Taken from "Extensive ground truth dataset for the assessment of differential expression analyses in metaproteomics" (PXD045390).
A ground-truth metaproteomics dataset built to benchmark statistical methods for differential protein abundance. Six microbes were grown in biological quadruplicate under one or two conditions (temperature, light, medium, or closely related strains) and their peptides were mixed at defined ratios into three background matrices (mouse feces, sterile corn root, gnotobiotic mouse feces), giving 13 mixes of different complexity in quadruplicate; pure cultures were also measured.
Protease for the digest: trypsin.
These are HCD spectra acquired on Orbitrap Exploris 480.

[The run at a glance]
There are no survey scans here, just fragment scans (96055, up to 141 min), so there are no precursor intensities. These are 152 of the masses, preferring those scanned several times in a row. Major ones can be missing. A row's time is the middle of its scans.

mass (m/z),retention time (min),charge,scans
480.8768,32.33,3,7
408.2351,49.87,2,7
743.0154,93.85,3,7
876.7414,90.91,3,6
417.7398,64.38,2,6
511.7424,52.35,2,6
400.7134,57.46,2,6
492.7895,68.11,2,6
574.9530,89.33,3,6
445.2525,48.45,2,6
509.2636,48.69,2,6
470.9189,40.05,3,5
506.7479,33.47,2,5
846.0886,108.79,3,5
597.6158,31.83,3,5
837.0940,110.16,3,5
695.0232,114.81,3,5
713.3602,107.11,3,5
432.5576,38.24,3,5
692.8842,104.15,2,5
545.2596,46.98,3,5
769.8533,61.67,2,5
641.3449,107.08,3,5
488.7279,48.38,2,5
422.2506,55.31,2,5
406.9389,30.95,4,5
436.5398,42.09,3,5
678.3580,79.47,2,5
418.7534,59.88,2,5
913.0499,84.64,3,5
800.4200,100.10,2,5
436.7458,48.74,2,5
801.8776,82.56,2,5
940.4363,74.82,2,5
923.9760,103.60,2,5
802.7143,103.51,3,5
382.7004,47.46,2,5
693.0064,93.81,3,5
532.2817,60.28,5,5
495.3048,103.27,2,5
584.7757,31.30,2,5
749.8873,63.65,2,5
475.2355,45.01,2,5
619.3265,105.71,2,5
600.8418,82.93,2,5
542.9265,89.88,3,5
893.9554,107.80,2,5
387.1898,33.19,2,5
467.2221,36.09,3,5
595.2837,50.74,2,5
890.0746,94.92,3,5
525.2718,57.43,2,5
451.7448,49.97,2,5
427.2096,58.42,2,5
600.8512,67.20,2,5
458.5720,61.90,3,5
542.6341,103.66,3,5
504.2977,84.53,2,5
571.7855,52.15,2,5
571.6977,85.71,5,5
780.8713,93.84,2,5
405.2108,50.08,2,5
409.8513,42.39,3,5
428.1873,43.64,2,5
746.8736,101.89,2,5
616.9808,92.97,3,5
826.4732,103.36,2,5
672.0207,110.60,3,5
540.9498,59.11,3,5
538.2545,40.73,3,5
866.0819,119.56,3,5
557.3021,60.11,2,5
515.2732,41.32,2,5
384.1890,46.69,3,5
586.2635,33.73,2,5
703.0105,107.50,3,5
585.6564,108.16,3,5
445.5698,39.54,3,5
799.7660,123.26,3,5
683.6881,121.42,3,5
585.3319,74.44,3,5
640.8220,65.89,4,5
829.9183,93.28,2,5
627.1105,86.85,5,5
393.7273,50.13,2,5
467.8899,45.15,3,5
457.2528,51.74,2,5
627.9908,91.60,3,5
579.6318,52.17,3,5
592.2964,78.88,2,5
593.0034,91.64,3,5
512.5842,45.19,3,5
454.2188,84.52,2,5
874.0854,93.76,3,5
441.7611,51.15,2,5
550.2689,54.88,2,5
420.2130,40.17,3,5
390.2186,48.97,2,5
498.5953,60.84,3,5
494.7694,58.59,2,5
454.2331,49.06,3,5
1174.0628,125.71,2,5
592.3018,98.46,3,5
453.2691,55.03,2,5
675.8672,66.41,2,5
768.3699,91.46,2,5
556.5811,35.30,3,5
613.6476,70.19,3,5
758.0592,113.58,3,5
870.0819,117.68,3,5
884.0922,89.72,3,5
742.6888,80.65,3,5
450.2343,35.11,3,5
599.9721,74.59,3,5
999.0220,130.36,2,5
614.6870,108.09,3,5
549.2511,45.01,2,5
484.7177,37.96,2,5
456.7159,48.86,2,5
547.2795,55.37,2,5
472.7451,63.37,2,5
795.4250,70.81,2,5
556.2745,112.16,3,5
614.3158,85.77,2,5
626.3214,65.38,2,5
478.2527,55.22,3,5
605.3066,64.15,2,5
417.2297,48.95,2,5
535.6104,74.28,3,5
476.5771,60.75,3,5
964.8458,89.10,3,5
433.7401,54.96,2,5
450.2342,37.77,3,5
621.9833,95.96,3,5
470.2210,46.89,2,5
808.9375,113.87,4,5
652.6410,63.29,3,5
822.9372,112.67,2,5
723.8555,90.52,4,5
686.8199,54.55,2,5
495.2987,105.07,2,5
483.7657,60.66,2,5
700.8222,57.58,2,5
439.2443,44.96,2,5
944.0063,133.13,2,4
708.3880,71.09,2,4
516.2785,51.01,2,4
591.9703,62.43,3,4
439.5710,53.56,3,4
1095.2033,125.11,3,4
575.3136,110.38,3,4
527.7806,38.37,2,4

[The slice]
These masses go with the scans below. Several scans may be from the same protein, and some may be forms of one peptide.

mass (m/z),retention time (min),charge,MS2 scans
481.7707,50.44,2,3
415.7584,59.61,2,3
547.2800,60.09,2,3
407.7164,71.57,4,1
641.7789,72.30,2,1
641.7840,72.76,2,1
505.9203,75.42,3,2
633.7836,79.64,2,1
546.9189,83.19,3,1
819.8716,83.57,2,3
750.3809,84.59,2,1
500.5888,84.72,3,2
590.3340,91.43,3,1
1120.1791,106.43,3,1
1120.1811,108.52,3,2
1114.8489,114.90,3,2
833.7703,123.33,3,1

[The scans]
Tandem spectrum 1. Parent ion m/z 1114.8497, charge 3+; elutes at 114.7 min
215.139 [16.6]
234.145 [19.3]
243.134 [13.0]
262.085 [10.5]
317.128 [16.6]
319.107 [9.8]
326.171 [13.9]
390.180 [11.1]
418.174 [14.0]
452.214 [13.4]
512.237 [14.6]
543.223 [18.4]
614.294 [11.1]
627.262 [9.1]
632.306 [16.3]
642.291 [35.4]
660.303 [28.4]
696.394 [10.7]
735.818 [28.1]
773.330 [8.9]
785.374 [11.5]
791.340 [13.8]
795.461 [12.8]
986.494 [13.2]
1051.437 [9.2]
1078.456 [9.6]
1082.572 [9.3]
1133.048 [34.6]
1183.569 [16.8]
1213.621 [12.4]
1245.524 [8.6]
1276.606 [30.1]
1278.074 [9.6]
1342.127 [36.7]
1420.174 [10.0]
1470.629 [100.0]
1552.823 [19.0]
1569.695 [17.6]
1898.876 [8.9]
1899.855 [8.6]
Peptide candidates:
1. ELTC(cam)GVMGETPLGVTEVVPQGHNFYDYDSK (confidence 0.90)
Protein: D-alanine--D-alanine ligase (ddlB, Q1ME39, Rhizobium johnstonii)
What each peak is: a2 = 215.139, y2 = 234.145, b2 = 243.134, TC(cam) internal = 262.085, C(cam)GV internal = 317.128, TC(cam)G internal = 319.107, b3-H2O = 326.171, TC(cam)GV internal = 418.174, y4 = 512.237, b5-H2O = 543.223, y5 = 627.262, a6 = 632.306, b6-H2O = 642.291, b6 = 660.303, y12^2 = 735.818, b7-H2O = 773.330, b7 = 791.340, y8 = 1051.437, b10 = 1078.456, y20^2 = 1133.048, y21^2 = 1183.569, y10 = 1245.524, y23^2 = 1276.606, y24^2 = 1342.127, y26^2 = 1420.174, y12 = 1470.629, y13 = 1569.695, y16 = 1898.876

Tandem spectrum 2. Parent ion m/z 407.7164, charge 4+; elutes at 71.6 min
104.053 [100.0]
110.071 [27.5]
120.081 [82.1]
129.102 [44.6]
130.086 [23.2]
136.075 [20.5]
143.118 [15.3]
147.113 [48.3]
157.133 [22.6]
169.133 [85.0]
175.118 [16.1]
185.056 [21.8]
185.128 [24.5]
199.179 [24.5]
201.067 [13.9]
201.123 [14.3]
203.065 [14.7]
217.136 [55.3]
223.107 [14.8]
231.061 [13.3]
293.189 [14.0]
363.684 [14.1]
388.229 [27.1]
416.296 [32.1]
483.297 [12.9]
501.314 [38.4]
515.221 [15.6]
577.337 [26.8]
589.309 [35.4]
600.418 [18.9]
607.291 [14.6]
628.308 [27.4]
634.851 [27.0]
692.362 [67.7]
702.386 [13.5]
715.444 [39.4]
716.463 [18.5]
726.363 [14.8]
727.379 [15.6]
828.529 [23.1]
Peptide candidates:
1. LMDDTSHIDAILRK (confidence 0.99)
Protein: Tryptophan--tRNA ligase (trpS, Q1MMA9, Rhizobium johnstonii)
What each peak is: imm(M) = 104.053, imm(H) = 110.071, y1-H2O = 129.102, y1-NH3 = 130.086, y1 = 147.113, AI-CO internal = 157.133, AI internal = 185.128, DD-CO internal = 203.065, a2 = 217.136, DD internal = 231.061, y3 = 416.296, y8^2 = 483.297, y10^2 = 577.337, y5 = 600.418, y11^2 = 634.851, y12^2 = 692.362, y6 = 715.444, y7 = 828.529

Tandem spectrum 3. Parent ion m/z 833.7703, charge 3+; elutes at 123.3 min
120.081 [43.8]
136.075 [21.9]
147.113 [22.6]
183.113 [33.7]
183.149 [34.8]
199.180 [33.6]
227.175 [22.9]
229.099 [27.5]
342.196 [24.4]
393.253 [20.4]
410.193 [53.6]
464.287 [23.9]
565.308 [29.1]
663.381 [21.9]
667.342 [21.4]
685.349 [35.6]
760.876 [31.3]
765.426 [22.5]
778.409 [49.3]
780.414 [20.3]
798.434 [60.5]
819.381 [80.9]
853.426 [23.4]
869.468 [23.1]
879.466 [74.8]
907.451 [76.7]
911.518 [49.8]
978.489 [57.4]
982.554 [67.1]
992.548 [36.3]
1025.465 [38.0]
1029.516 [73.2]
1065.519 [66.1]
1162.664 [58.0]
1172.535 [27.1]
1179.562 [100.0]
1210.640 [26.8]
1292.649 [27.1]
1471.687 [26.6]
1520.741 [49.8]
Peptide candidates: no confident match
A peptide near this m/z would explain some peaks: DRNPDAALGDFIADPLPPMDFGR, charge 3, m/z 834.06; its peaks: y7 = 819.381, b10 = 1025.465, y9 = 1029.516, b11 = 1172.535, b14 = 1471.687

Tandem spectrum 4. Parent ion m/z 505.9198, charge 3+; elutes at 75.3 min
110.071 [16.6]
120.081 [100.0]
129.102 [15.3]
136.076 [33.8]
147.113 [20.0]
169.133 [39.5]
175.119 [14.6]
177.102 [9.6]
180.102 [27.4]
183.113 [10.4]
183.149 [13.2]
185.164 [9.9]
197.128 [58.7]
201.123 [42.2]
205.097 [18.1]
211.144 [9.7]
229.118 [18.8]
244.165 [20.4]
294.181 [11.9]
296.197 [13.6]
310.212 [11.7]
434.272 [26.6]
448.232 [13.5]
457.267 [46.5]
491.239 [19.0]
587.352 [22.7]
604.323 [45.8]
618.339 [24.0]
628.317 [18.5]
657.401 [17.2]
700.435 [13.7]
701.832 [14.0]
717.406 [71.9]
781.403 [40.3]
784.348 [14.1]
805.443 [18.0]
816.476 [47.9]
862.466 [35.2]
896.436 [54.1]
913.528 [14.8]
Peptide candidates:
1. LM(ox)DDTSHIDAILR (confidence 0.90)
Protein: Tryptophan--tRNA ligase (trpS, Q1MMA9, Rhizobium johnstonii)
What each peak is: imm(H) = 110.071, y1 = 175.119, y5^2 = 294.181, y5 = 587.352, y11^2 = 628.317, y6 = 700.435, y12^2 = 701.832
Looks chimeric with: VPVIIVC(cam)GR, charge 2, m/z 506.80; its peaks: b2 = 197.128, b3 = 296.197, y4 = 491.239, y5 = 604.323, y6 = 717.406, y7 = 816.476, y8 = 913.528

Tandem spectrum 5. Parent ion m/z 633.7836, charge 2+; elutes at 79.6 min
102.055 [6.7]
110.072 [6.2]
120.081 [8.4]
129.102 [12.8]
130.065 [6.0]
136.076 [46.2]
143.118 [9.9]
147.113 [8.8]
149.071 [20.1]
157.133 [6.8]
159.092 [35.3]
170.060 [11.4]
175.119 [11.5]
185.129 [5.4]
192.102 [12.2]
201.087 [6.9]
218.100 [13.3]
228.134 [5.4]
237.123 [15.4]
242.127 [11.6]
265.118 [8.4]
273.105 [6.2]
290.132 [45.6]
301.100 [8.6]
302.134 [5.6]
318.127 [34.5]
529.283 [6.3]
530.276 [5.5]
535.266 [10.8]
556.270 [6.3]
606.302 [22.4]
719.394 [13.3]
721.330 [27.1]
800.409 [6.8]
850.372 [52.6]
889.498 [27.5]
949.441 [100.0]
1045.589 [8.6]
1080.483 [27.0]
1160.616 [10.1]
Peptide candidates:
1. WMVEDASC(cam)LR (confidence 0.99)
Protein: D-alanine--D-alanine ligase (ddlB, Q1ME39, Rhizobium johnstonii)
What each peak is: imm(E) = 102.055, imm(W) = 159.092, y1 = 175.119, a2 = 290.132, b2 = 318.127, y4 = 535.266, y5 = 606.302, y6 = 721.330, y7 = 850.372, y8 = 949.441, y9 = 1080.483
Looks chimeric with: YTEALYDGVGLTEDVKK, charge 3, m/z 634.32; its peaks: y1 = 147.113, b2 = 265.118, y6 = 719.394, y8 = 889.498, y10 = 1045.589, y11 = 1160.616

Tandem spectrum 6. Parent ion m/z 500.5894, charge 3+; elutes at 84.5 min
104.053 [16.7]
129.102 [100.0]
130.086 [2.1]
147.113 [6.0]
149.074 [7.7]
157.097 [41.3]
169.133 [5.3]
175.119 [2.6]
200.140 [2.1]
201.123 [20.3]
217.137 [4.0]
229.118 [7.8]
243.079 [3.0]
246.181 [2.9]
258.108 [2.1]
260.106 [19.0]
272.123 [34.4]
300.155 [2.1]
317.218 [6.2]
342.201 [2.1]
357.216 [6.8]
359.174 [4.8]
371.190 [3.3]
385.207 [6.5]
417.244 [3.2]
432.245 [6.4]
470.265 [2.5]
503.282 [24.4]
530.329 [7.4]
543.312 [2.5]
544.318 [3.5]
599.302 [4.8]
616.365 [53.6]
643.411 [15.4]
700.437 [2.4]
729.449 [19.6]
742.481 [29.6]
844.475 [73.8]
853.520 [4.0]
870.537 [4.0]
Peptide candidates:
1. LMDDTSHIDAILR (confidence 0.60)
2. anything else (confidence 0.40)
Protein: Tryptophan--tRNA ligase (trpS, Q1MMA9, Rhizobium johnstonii), if the peptide is right
What each peak is: imm(M) = 104.053, y1 = 175.119, a2 = 217.137, y6-NH3^2 = 342.201, y6 = 700.437
Looks chimeric with: GVDILADAVK, charge 2, m/z 500.79; its peaks: y1 = 147.113, b2 = 157.097, y2 = 246.181, b3 = 272.123, y3 = 317.218, b4 = 385.207, y4 = 432.245, y5 = 503.282, y6 = 616.365, y7 = 729.449, y8 = 844.475

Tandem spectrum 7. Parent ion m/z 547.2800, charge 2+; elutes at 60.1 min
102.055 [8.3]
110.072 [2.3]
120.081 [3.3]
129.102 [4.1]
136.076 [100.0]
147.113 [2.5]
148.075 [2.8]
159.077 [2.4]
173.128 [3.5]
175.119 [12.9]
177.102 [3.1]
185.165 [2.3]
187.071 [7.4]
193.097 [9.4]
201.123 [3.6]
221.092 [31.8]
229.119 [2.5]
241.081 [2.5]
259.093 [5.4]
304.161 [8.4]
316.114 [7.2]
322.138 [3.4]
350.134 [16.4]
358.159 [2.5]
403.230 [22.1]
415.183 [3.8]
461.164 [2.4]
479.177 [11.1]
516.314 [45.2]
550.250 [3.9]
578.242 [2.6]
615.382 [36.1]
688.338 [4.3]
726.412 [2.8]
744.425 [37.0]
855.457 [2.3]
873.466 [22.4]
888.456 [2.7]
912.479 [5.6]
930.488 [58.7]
Peptide candidates:
1. YGEEVIVER (confidence 0.50)
2. YGEEVLVER (confidence 0.50)
These differ only by I and L, which have the same mass.
Protein: D-alanine--D-alanine ligase (ddlB, Q1ME39, Rhizobium johnstonii)
What each peak is under the best match: imm(E) = 102.055, imm(Y) = 136.076, GE-CO internal = 159.077, y1 = 175.119, GE internal = 187.071, a2 = 193.097, EV-CO internal = 201.123, b2 = 221.092, EV internal = 229.119, EE-H2O internal = 241.081, EE internal = 259.093, y2 = 304.161, GEE internal = 316.114, a3 = 322.138, b3 = 350.134, EEV internal = 358.159, y3 = 403.230, GEEV internal = 415.183, b4-H2O = 461.164, b4 = 479.177, y4 = 516.314, a5 = 550.250, b5 = 578.242, y5 = 615.382, y6-H2O = 726.412, y6 = 744.425, y7-H2O = 855.457, y7 = 873.466, y8-H2O = 912.479, y8 = 930.488

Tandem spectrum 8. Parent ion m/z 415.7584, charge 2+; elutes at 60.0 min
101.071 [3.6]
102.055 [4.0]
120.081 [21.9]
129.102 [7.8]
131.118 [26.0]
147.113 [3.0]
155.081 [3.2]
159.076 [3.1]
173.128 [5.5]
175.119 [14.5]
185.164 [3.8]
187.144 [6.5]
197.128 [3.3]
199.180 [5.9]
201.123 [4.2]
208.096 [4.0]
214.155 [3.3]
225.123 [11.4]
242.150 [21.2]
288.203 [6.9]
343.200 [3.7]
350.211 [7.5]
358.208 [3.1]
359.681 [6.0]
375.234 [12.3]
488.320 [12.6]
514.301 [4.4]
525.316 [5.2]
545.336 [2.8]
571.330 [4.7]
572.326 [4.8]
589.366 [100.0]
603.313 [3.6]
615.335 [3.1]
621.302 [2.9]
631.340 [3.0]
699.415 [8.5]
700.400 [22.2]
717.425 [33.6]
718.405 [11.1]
Peptide candidates:
1. IQTLSLR (confidence 0.95)
Protein: D-alanine--D-alanine ligase (ddlB, Q1ME39, Rhizobium johnstonii)
What each peak is: imm(Q) = 101.071, LS-CO internal = 173.128, y1 = 175.119, LS internal = 201.123, a2 = 214.155, b2-NH3 = 225.123, b2 = 242.150, y2 = 288.203, b3 = 343.200, y6-H2O^2 = 350.211, y3-NH3 = 358.208, y3 = 375.234, y4 = 488.320, y5 = 589.366, y6-H2O = 699.415, y6-NH3 = 700.400, y6 = 717.425

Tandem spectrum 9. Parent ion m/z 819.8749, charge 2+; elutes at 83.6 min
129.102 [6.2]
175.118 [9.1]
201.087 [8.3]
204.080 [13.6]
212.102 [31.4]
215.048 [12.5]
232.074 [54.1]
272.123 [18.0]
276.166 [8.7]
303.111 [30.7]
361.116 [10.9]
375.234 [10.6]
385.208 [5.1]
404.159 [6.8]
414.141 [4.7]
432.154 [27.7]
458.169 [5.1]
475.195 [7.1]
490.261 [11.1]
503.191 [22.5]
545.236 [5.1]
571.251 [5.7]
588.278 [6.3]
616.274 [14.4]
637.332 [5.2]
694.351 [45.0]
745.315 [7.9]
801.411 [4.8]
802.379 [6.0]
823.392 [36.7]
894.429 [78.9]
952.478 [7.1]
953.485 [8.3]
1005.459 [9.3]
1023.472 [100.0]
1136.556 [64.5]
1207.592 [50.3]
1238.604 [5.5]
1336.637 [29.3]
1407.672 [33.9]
Peptide candidates:
1. AC(cam)AEALEAEGFDVTR (confidence 0.99)
Protein: D-alanine--D-alanine ligase (ddlB, Q1ME39, Rhizobium johnstonii)
What each peak is: y1 = 175.118, AE internal = 201.087, a2 = 204.080, b2 = 232.074, AEA internal = 272.123, y2 = 276.166, b3 = 303.111, C(cam)AE internal = 361.116, y3 = 375.234, AEAL internal = 385.208, a4 = 404.159, b4-H2O = 414.141, b4 = 432.154, a5 = 475.195, y4 = 490.261, b5 = 503.191, a6 = 588.278, b6 = 616.274, y5 = 637.332, y6 = 694.351, b7 = 745.315, y7 = 823.392, y8 = 894.429, y9-H2O = 1005.459, y9 = 1023.472, y10 = 1136.556, y11 = 1207.592, y12 = 1336.637, y13 = 1407.672

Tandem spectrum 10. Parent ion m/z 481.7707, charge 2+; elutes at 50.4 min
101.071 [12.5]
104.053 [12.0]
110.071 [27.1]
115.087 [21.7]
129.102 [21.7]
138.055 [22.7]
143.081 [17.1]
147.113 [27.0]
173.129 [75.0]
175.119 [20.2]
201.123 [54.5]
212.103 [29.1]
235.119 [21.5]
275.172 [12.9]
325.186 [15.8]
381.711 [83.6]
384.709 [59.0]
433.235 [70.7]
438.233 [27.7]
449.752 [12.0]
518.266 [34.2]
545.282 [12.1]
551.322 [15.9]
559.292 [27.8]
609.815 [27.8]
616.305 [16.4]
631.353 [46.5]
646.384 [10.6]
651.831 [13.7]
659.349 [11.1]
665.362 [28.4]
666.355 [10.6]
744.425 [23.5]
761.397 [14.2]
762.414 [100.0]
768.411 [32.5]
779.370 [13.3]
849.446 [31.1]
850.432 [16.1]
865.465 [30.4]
Peptide candidates:
1. ISPNIYQK (confidence 0.99)
Protein: D-alanine--D-alanine ligase (ddlB, Q1ME39, Rhizobium johnstonii)
What each peak is: imm(Q) = 101.071, y1-H2O = 129.102, y1 = 147.113, a2 = 173.129, b2 = 201.123, y2 = 275.172, PNI internal = 325.186, y6^2 = 381.711, y3 = 438.233, y4 = 551.322, PNIYQ internal = 616.305, y5 = 665.362, y6 = 762.414, y7 = 849.446

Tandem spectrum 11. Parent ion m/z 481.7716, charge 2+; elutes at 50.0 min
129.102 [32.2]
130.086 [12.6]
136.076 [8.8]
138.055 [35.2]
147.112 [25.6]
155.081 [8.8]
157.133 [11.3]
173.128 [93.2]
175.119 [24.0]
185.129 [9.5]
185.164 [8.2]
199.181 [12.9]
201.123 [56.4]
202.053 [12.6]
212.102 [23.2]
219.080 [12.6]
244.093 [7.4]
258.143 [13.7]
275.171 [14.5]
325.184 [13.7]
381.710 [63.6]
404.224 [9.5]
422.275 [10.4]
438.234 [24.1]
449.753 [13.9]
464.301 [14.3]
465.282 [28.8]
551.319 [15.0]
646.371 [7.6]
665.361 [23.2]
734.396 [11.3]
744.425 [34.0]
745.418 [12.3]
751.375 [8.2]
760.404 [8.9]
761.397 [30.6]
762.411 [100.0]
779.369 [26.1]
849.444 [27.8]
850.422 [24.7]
Same precursor as scan 10 and at about the same time. The peaks in common include scan 10's y1, y2, y3, y4, y5, y6, y6^2 and y7.
Peptide candidates:
1. ISPNIYQK (confidence 0.99)
Protein: D-alanine--D-alanine ligase (ddlB, Q1ME39, Rhizobium johnstonii)
What each peak is: y1-H2O = 129.102, y1-NH3 = 130.086, imm(Y) = 136.076, y1 = 147.112, a2 = 173.128, b2 = 201.123, PN internal = 212.102, y2-NH3 = 258.143, y2 = 275.171, PNI internal = 325.184, y6^2 = 381.710, y3 = 438.234, y4 = 551.319, y5 = 665.361, y6 = 762.411, y7 = 849.444

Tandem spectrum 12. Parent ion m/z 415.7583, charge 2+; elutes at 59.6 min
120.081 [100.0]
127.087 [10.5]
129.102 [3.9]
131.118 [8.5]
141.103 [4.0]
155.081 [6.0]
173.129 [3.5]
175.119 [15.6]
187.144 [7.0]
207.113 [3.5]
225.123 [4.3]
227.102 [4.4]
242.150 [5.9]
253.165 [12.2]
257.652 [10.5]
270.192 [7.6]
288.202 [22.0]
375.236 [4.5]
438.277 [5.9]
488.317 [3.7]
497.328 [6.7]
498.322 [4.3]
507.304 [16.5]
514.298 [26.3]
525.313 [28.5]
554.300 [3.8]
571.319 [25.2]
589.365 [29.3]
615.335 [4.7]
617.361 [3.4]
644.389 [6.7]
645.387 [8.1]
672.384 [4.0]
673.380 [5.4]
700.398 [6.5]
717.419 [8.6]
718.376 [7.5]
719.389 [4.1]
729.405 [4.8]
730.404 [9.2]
Same precursor as scan 8 and at about the same time. Recurring here: scan 8's b2, y1, y2, y3, y4, y5 and y6.
Peptide candidates:
1. IQTLSLR (confidence 0.95)
Protein: D-alanine--D-alanine ligase (ddlB, Q1ME39, Rhizobium johnstonii)
What each peak is: y1 = 175.119, b2-NH3 = 225.123, b2 = 242.150, y2 = 288.202, y3 = 375.236, y4 = 488.317, y5 = 589.365, y6-NH3 = 700.398, y6 = 717.419
Looks chimeric with: LRPASFGPEIR, charge 3, m/z 414.90; its peaks: b2 = 270.192, y4 = 514.298, b5 = 525.313, y5 = 571.319, b6 = 672.384, b7 = 729.405

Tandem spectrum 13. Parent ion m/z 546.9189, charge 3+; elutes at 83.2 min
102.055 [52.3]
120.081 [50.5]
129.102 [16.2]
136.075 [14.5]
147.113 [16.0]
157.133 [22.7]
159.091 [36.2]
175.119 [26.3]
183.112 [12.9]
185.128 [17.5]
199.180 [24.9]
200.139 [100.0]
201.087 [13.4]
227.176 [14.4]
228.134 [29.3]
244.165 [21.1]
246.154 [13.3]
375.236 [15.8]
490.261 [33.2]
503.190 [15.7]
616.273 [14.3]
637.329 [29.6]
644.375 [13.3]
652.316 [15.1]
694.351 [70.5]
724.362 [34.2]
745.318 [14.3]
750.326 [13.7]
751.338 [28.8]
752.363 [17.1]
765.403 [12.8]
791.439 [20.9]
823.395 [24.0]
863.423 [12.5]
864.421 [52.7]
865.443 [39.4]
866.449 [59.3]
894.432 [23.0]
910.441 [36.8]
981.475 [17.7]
The same neutral mass as scan 9, at another charge and at about the same time. Recurring here: scan 9's b7, y1, y3, y4, y5, y6, y7 and y8.
Peptide candidates:
1. AC(cam)AEALEAEGFDVTR (confidence 0.99)
Protein: D-alanine--D-alanine ligase (ddlB, Q1ME39, Rhizobium johnstonii)
What each peak is: imm(E) = 102.055, imm(F) = 120.081, y1 = 175.119, y3 = 375.236, y4 = 490.261, b5 = 503.190, b6 = 616.273, y5 = 637.329, y6 = 694.351, b7 = 745.318, y7 = 823.395, y8 = 894.432

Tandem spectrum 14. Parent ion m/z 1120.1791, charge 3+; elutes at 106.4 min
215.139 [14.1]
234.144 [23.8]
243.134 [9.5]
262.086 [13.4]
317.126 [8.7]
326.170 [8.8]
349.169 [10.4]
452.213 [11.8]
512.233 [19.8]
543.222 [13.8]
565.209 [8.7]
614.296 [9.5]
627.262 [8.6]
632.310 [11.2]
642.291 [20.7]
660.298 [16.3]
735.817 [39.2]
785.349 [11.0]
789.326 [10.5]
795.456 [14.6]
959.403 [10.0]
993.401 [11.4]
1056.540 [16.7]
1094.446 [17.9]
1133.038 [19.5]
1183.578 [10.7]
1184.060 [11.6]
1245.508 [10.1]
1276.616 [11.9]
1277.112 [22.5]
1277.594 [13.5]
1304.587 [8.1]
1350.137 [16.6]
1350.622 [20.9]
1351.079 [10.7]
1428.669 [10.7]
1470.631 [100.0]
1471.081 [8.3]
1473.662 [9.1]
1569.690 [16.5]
Relative to scan 1, this peptide measures about 15.99 Da heavier. Shared peaks include scan 1's y5, y10, y12, y12^2, y13, y20^2, y21^2 and y23^2. Moved by the same mass, divided by the ion's charge: that scan's b10 to 1094.446, y24^2 to 1350.137.
Peptide candidates:
1. ELTC(cam)GVM(ox)GETPLGVTEVVPQGHNFYDYDSK (confidence 0.90)
Protein: D-alanine--D-alanine ligase (ddlB, Q1ME39, Rhizobium johnstonii)
What each peak is: a2 = 215.139, y2 = 234.144, b2 = 243.134, TC(cam) internal = 262.086, C(cam)GV internal = 317.126, b3-H2O = 326.170, y3 = 349.169, y4 = 512.233, b5-H2O = 543.222, y5 = 627.262, a6 = 632.310, b6-H2O = 642.291, b6 = 660.298, y12^2 = 735.817, y13^2 = 785.349, b7-H2O = 789.326, b9 = 993.401, b10 = 1094.446, y20^2 = 1133.038, y21^2 = 1183.578, y10 = 1245.508, y23^2 = 1276.616, y23^2 M+1 = 1277.112, b12 = 1304.587, y24^2 = 1350.137, y12 = 1470.631, y13 = 1569.690

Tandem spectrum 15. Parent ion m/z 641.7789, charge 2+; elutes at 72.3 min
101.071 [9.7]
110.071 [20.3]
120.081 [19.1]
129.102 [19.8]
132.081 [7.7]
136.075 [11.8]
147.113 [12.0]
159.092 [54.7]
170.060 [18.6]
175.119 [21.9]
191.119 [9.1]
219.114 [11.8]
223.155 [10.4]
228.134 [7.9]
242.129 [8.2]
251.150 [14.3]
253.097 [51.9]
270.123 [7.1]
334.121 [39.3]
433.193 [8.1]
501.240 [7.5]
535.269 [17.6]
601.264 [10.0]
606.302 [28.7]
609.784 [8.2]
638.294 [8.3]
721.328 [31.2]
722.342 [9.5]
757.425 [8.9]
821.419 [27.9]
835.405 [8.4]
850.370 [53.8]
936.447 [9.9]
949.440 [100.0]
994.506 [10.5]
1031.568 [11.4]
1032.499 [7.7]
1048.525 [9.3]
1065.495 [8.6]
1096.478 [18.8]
Against scan 5, this peptide measures about 15.99 Da heavier. The peaks in common include that scan's y1, y4, y5, y6, y7 and y8. Moved by the same mass: that scan's b2 to 334.121, y9 to 1096.478.
Peptide candidates:
1. WM(ox)VEDASC(cam)LR (confidence 0.99)
Protein: D-alanine--D-alanine ligase (ddlB, Q1ME39, Rhizobium johnstonii)
What each peak is: imm(W) = 159.092, y1 = 175.119, b2-CH4SO = 270.123, b2 = 334.121, b3 = 433.193, y4 = 535.269, y5 = 606.302, precursor-CH4SO^2 = 609.784, y6 = 721.328, y7 = 850.370, y8 = 949.440, y9 = 1096.478

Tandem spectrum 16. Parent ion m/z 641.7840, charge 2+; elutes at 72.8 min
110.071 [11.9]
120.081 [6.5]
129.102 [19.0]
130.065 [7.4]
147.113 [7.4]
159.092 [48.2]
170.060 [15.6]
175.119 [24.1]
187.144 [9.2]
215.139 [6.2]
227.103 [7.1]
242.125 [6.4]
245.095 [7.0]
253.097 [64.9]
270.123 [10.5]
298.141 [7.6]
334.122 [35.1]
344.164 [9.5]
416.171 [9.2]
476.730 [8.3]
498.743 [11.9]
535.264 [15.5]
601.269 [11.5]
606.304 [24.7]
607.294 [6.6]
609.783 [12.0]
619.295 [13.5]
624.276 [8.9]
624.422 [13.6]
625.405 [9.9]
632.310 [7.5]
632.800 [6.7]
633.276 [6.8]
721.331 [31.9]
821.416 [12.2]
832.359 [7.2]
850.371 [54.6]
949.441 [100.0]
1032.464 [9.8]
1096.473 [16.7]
Same precursor as scan 15 and at about the same time. The peaks in common include that scan's b2, y1, y4, y5, y6, y7, y8 and y9.
Peptide candidates:
1. WM(ox)VEDASC(cam)LR (confidence 0.99)
Protein: D-alanine--D-alanine ligase (ddlB, Q1ME39, Rhizobium johnstonii)
What each peak is: imm(W) = 159.092, y1 = 175.119, b2-CH4SO = 270.123, b2 = 334.122, y4 = 535.264, y5 = 606.304, precursor-CH4SO^2 = 609.783, y6 = 721.331, y7-H2O = 832.359, y7 = 850.371, y8 = 949.441, y9 = 1096.473

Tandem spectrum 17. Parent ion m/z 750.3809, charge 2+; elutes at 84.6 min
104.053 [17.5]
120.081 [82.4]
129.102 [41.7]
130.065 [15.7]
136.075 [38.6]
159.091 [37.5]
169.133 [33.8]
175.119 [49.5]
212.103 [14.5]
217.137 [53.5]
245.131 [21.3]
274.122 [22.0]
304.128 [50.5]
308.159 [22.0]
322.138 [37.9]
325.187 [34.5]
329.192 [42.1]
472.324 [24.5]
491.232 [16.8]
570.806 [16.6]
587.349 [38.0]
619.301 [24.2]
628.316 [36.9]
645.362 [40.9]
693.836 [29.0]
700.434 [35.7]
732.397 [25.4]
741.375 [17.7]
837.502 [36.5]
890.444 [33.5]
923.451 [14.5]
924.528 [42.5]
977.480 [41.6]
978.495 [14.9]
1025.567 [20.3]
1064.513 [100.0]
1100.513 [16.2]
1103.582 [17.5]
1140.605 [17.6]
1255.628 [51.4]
Compared with scan 4, this peptide measures about 15.99 Da lighter. Recurring here: that scan's y1, y5, y6 and y11^2. Moved by the same mass, divided by the ion's charge: that scan's y12^2 to 693.836.
Peptide candidates:
1. LMDDTSHIDAILR (confidence 0.99)
Protein: Tryptophan--tRNA ligase (trpS, Q1MMA9, Rhizobium johnstonii)
What each peak is: imm(M) = 104.053, y1 = 175.119, a2 = 217.137, b2 = 245.131, y4 = 472.324, y10^2 = 570.806, y5 = 587.349, y11^2 = 628.316, y12^2 = 693.836, y6 = 700.434, precursor-H2O^2 = 741.375, y8 = 924.528, y9 = 1025.567, y10 = 1140.605, y11 = 1255.628
Looks chimeric with: SSFISSSAIQNAMR, charge 2, m/z 749.87; its peaks: b3 = 322.138, y5 = 619.301, y8 = 890.444, y9 = 977.480, y10 = 1064.513

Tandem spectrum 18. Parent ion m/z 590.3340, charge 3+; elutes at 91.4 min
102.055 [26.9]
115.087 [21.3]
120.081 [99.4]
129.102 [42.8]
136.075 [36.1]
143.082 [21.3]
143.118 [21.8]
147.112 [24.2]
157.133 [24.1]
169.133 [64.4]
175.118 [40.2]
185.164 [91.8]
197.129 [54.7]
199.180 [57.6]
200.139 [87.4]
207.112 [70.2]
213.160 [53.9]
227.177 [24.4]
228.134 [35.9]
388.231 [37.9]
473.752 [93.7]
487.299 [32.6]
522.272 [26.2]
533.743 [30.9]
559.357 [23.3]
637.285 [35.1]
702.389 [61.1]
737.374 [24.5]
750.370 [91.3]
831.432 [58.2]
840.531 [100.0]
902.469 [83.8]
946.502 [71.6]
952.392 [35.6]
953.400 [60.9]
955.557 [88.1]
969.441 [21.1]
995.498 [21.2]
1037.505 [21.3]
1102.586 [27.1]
Peptide candidates:
1. LVAAAAGITVAESQVVNR (confidence 0.90)
Protein: D-alanine--D-alanine ligase (ddlB, Q1ME39, Rhizobium johnstonii)
What each peak is: imm(E) = 102.055, y1 = 175.118, a2 = 185.164, b2 = 213.160, y3 = 388.231, y4 = 487.299, y6 = 702.389, y7 = 831.432, y8 = 902.469, y10 = 1102.586

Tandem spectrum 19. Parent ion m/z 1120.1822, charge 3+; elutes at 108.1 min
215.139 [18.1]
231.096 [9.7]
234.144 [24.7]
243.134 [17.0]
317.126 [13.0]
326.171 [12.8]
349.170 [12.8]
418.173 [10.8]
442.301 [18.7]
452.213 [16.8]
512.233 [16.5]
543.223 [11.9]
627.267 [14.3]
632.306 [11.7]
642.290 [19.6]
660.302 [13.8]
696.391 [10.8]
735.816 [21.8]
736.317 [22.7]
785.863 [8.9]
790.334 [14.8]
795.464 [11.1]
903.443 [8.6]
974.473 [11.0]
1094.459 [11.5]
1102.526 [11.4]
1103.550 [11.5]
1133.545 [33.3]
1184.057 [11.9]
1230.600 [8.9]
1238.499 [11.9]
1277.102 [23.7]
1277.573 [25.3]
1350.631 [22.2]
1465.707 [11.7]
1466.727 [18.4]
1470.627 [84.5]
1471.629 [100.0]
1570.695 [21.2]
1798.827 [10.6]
The same precursor as scan 14, but 2 min later. Shared peaks include that scan's b6, b10, y2, y3, y4, y5, y12 and y12^2.
Peptide candidates:
1. ELTC(cam)GVM(ox)GETPLGVTEVVPQGHNFYDYDSK (confidence 0.90)
Protein: D-alanine--D-alanine ligase (ddlB, Q1ME39, Rhizobium johnstonii)
What each peak is: a2 = 215.139, y2 = 234.144, b2 = 243.134, C(cam)GV internal = 317.126, b3-H2O = 326.171, y3 = 349.170, TC(cam)GV internal = 418.173, y4 = 512.233, b5-H2O = 543.223, y5 = 627.267, a6 = 632.306, b6-H2O = 642.290, b6 = 660.302, y12^2 = 735.816, y12^2 M+1 = 736.317, y6 = 790.334, b10 = 1094.459, y12 = 1470.627, y12 M+1 = 1471.629

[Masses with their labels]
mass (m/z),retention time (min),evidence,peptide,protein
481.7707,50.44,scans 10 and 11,ISPNIYQK,ddlB
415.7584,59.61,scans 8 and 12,IQTLSLR,ddlB
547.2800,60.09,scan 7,YGEEVIVER (I or L uncertain),ddlB
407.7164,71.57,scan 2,LMDDTSHIDAILRK,trpS
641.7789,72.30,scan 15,WM(ox)VEDASC(cam)LR,ddlB
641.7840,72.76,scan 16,WM(ox)VEDASC(cam)LR,ddlB
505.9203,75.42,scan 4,LM(ox)DDTSHIDAILR,trpS
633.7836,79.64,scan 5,WMVEDASC(cam)LR,ddlB
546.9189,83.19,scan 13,AC(cam)AEALEAEGFDVTR,ddlB
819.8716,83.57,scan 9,AC(cam)AEALEAEGFDVTR,ddlB
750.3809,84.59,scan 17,LMDDTSHIDAILR,trpS
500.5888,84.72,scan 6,LMDDTSHIDAILR (uncertain),"trpS, if the peptide is right"
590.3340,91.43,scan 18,LVAAAAGITVAESQVVNR,ddlB
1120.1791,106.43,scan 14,ELTC(cam)GVM(ox)GETPLGVTEVVPQGHNFYDYDSK,ddlB
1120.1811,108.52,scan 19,ELTC(cam)GVM(ox)GETPLGVTEVVPQGHNFYDYDSK,ddlB
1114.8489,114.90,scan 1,ELTC(cam)GVMGETPLGVTEVVPQGHNFYDYDSK,ddlB
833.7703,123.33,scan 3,unknown,-

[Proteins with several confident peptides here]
- Scans 1, 5, 7, 8, 9, 10, 11, 12, 13, 14, 15, 16, 18 and 19: 7 peptides of D-alanine--D-alanine ligase (ddlB, Q1ME39, Rhizobium johnstonii). These scans cover residues 26-40, 103-120, 167-175, 181-210, 224-238 and 299-308 of its 308 residues.
- Scans 2, 4 and 17: 2 peptides of Tryptophan--tRNA ligase (trpS, Q1MMA9, Rhizobium johnstonii). These scans cover residues 317-330 of its 354 residues. Scan 6 may belong here too.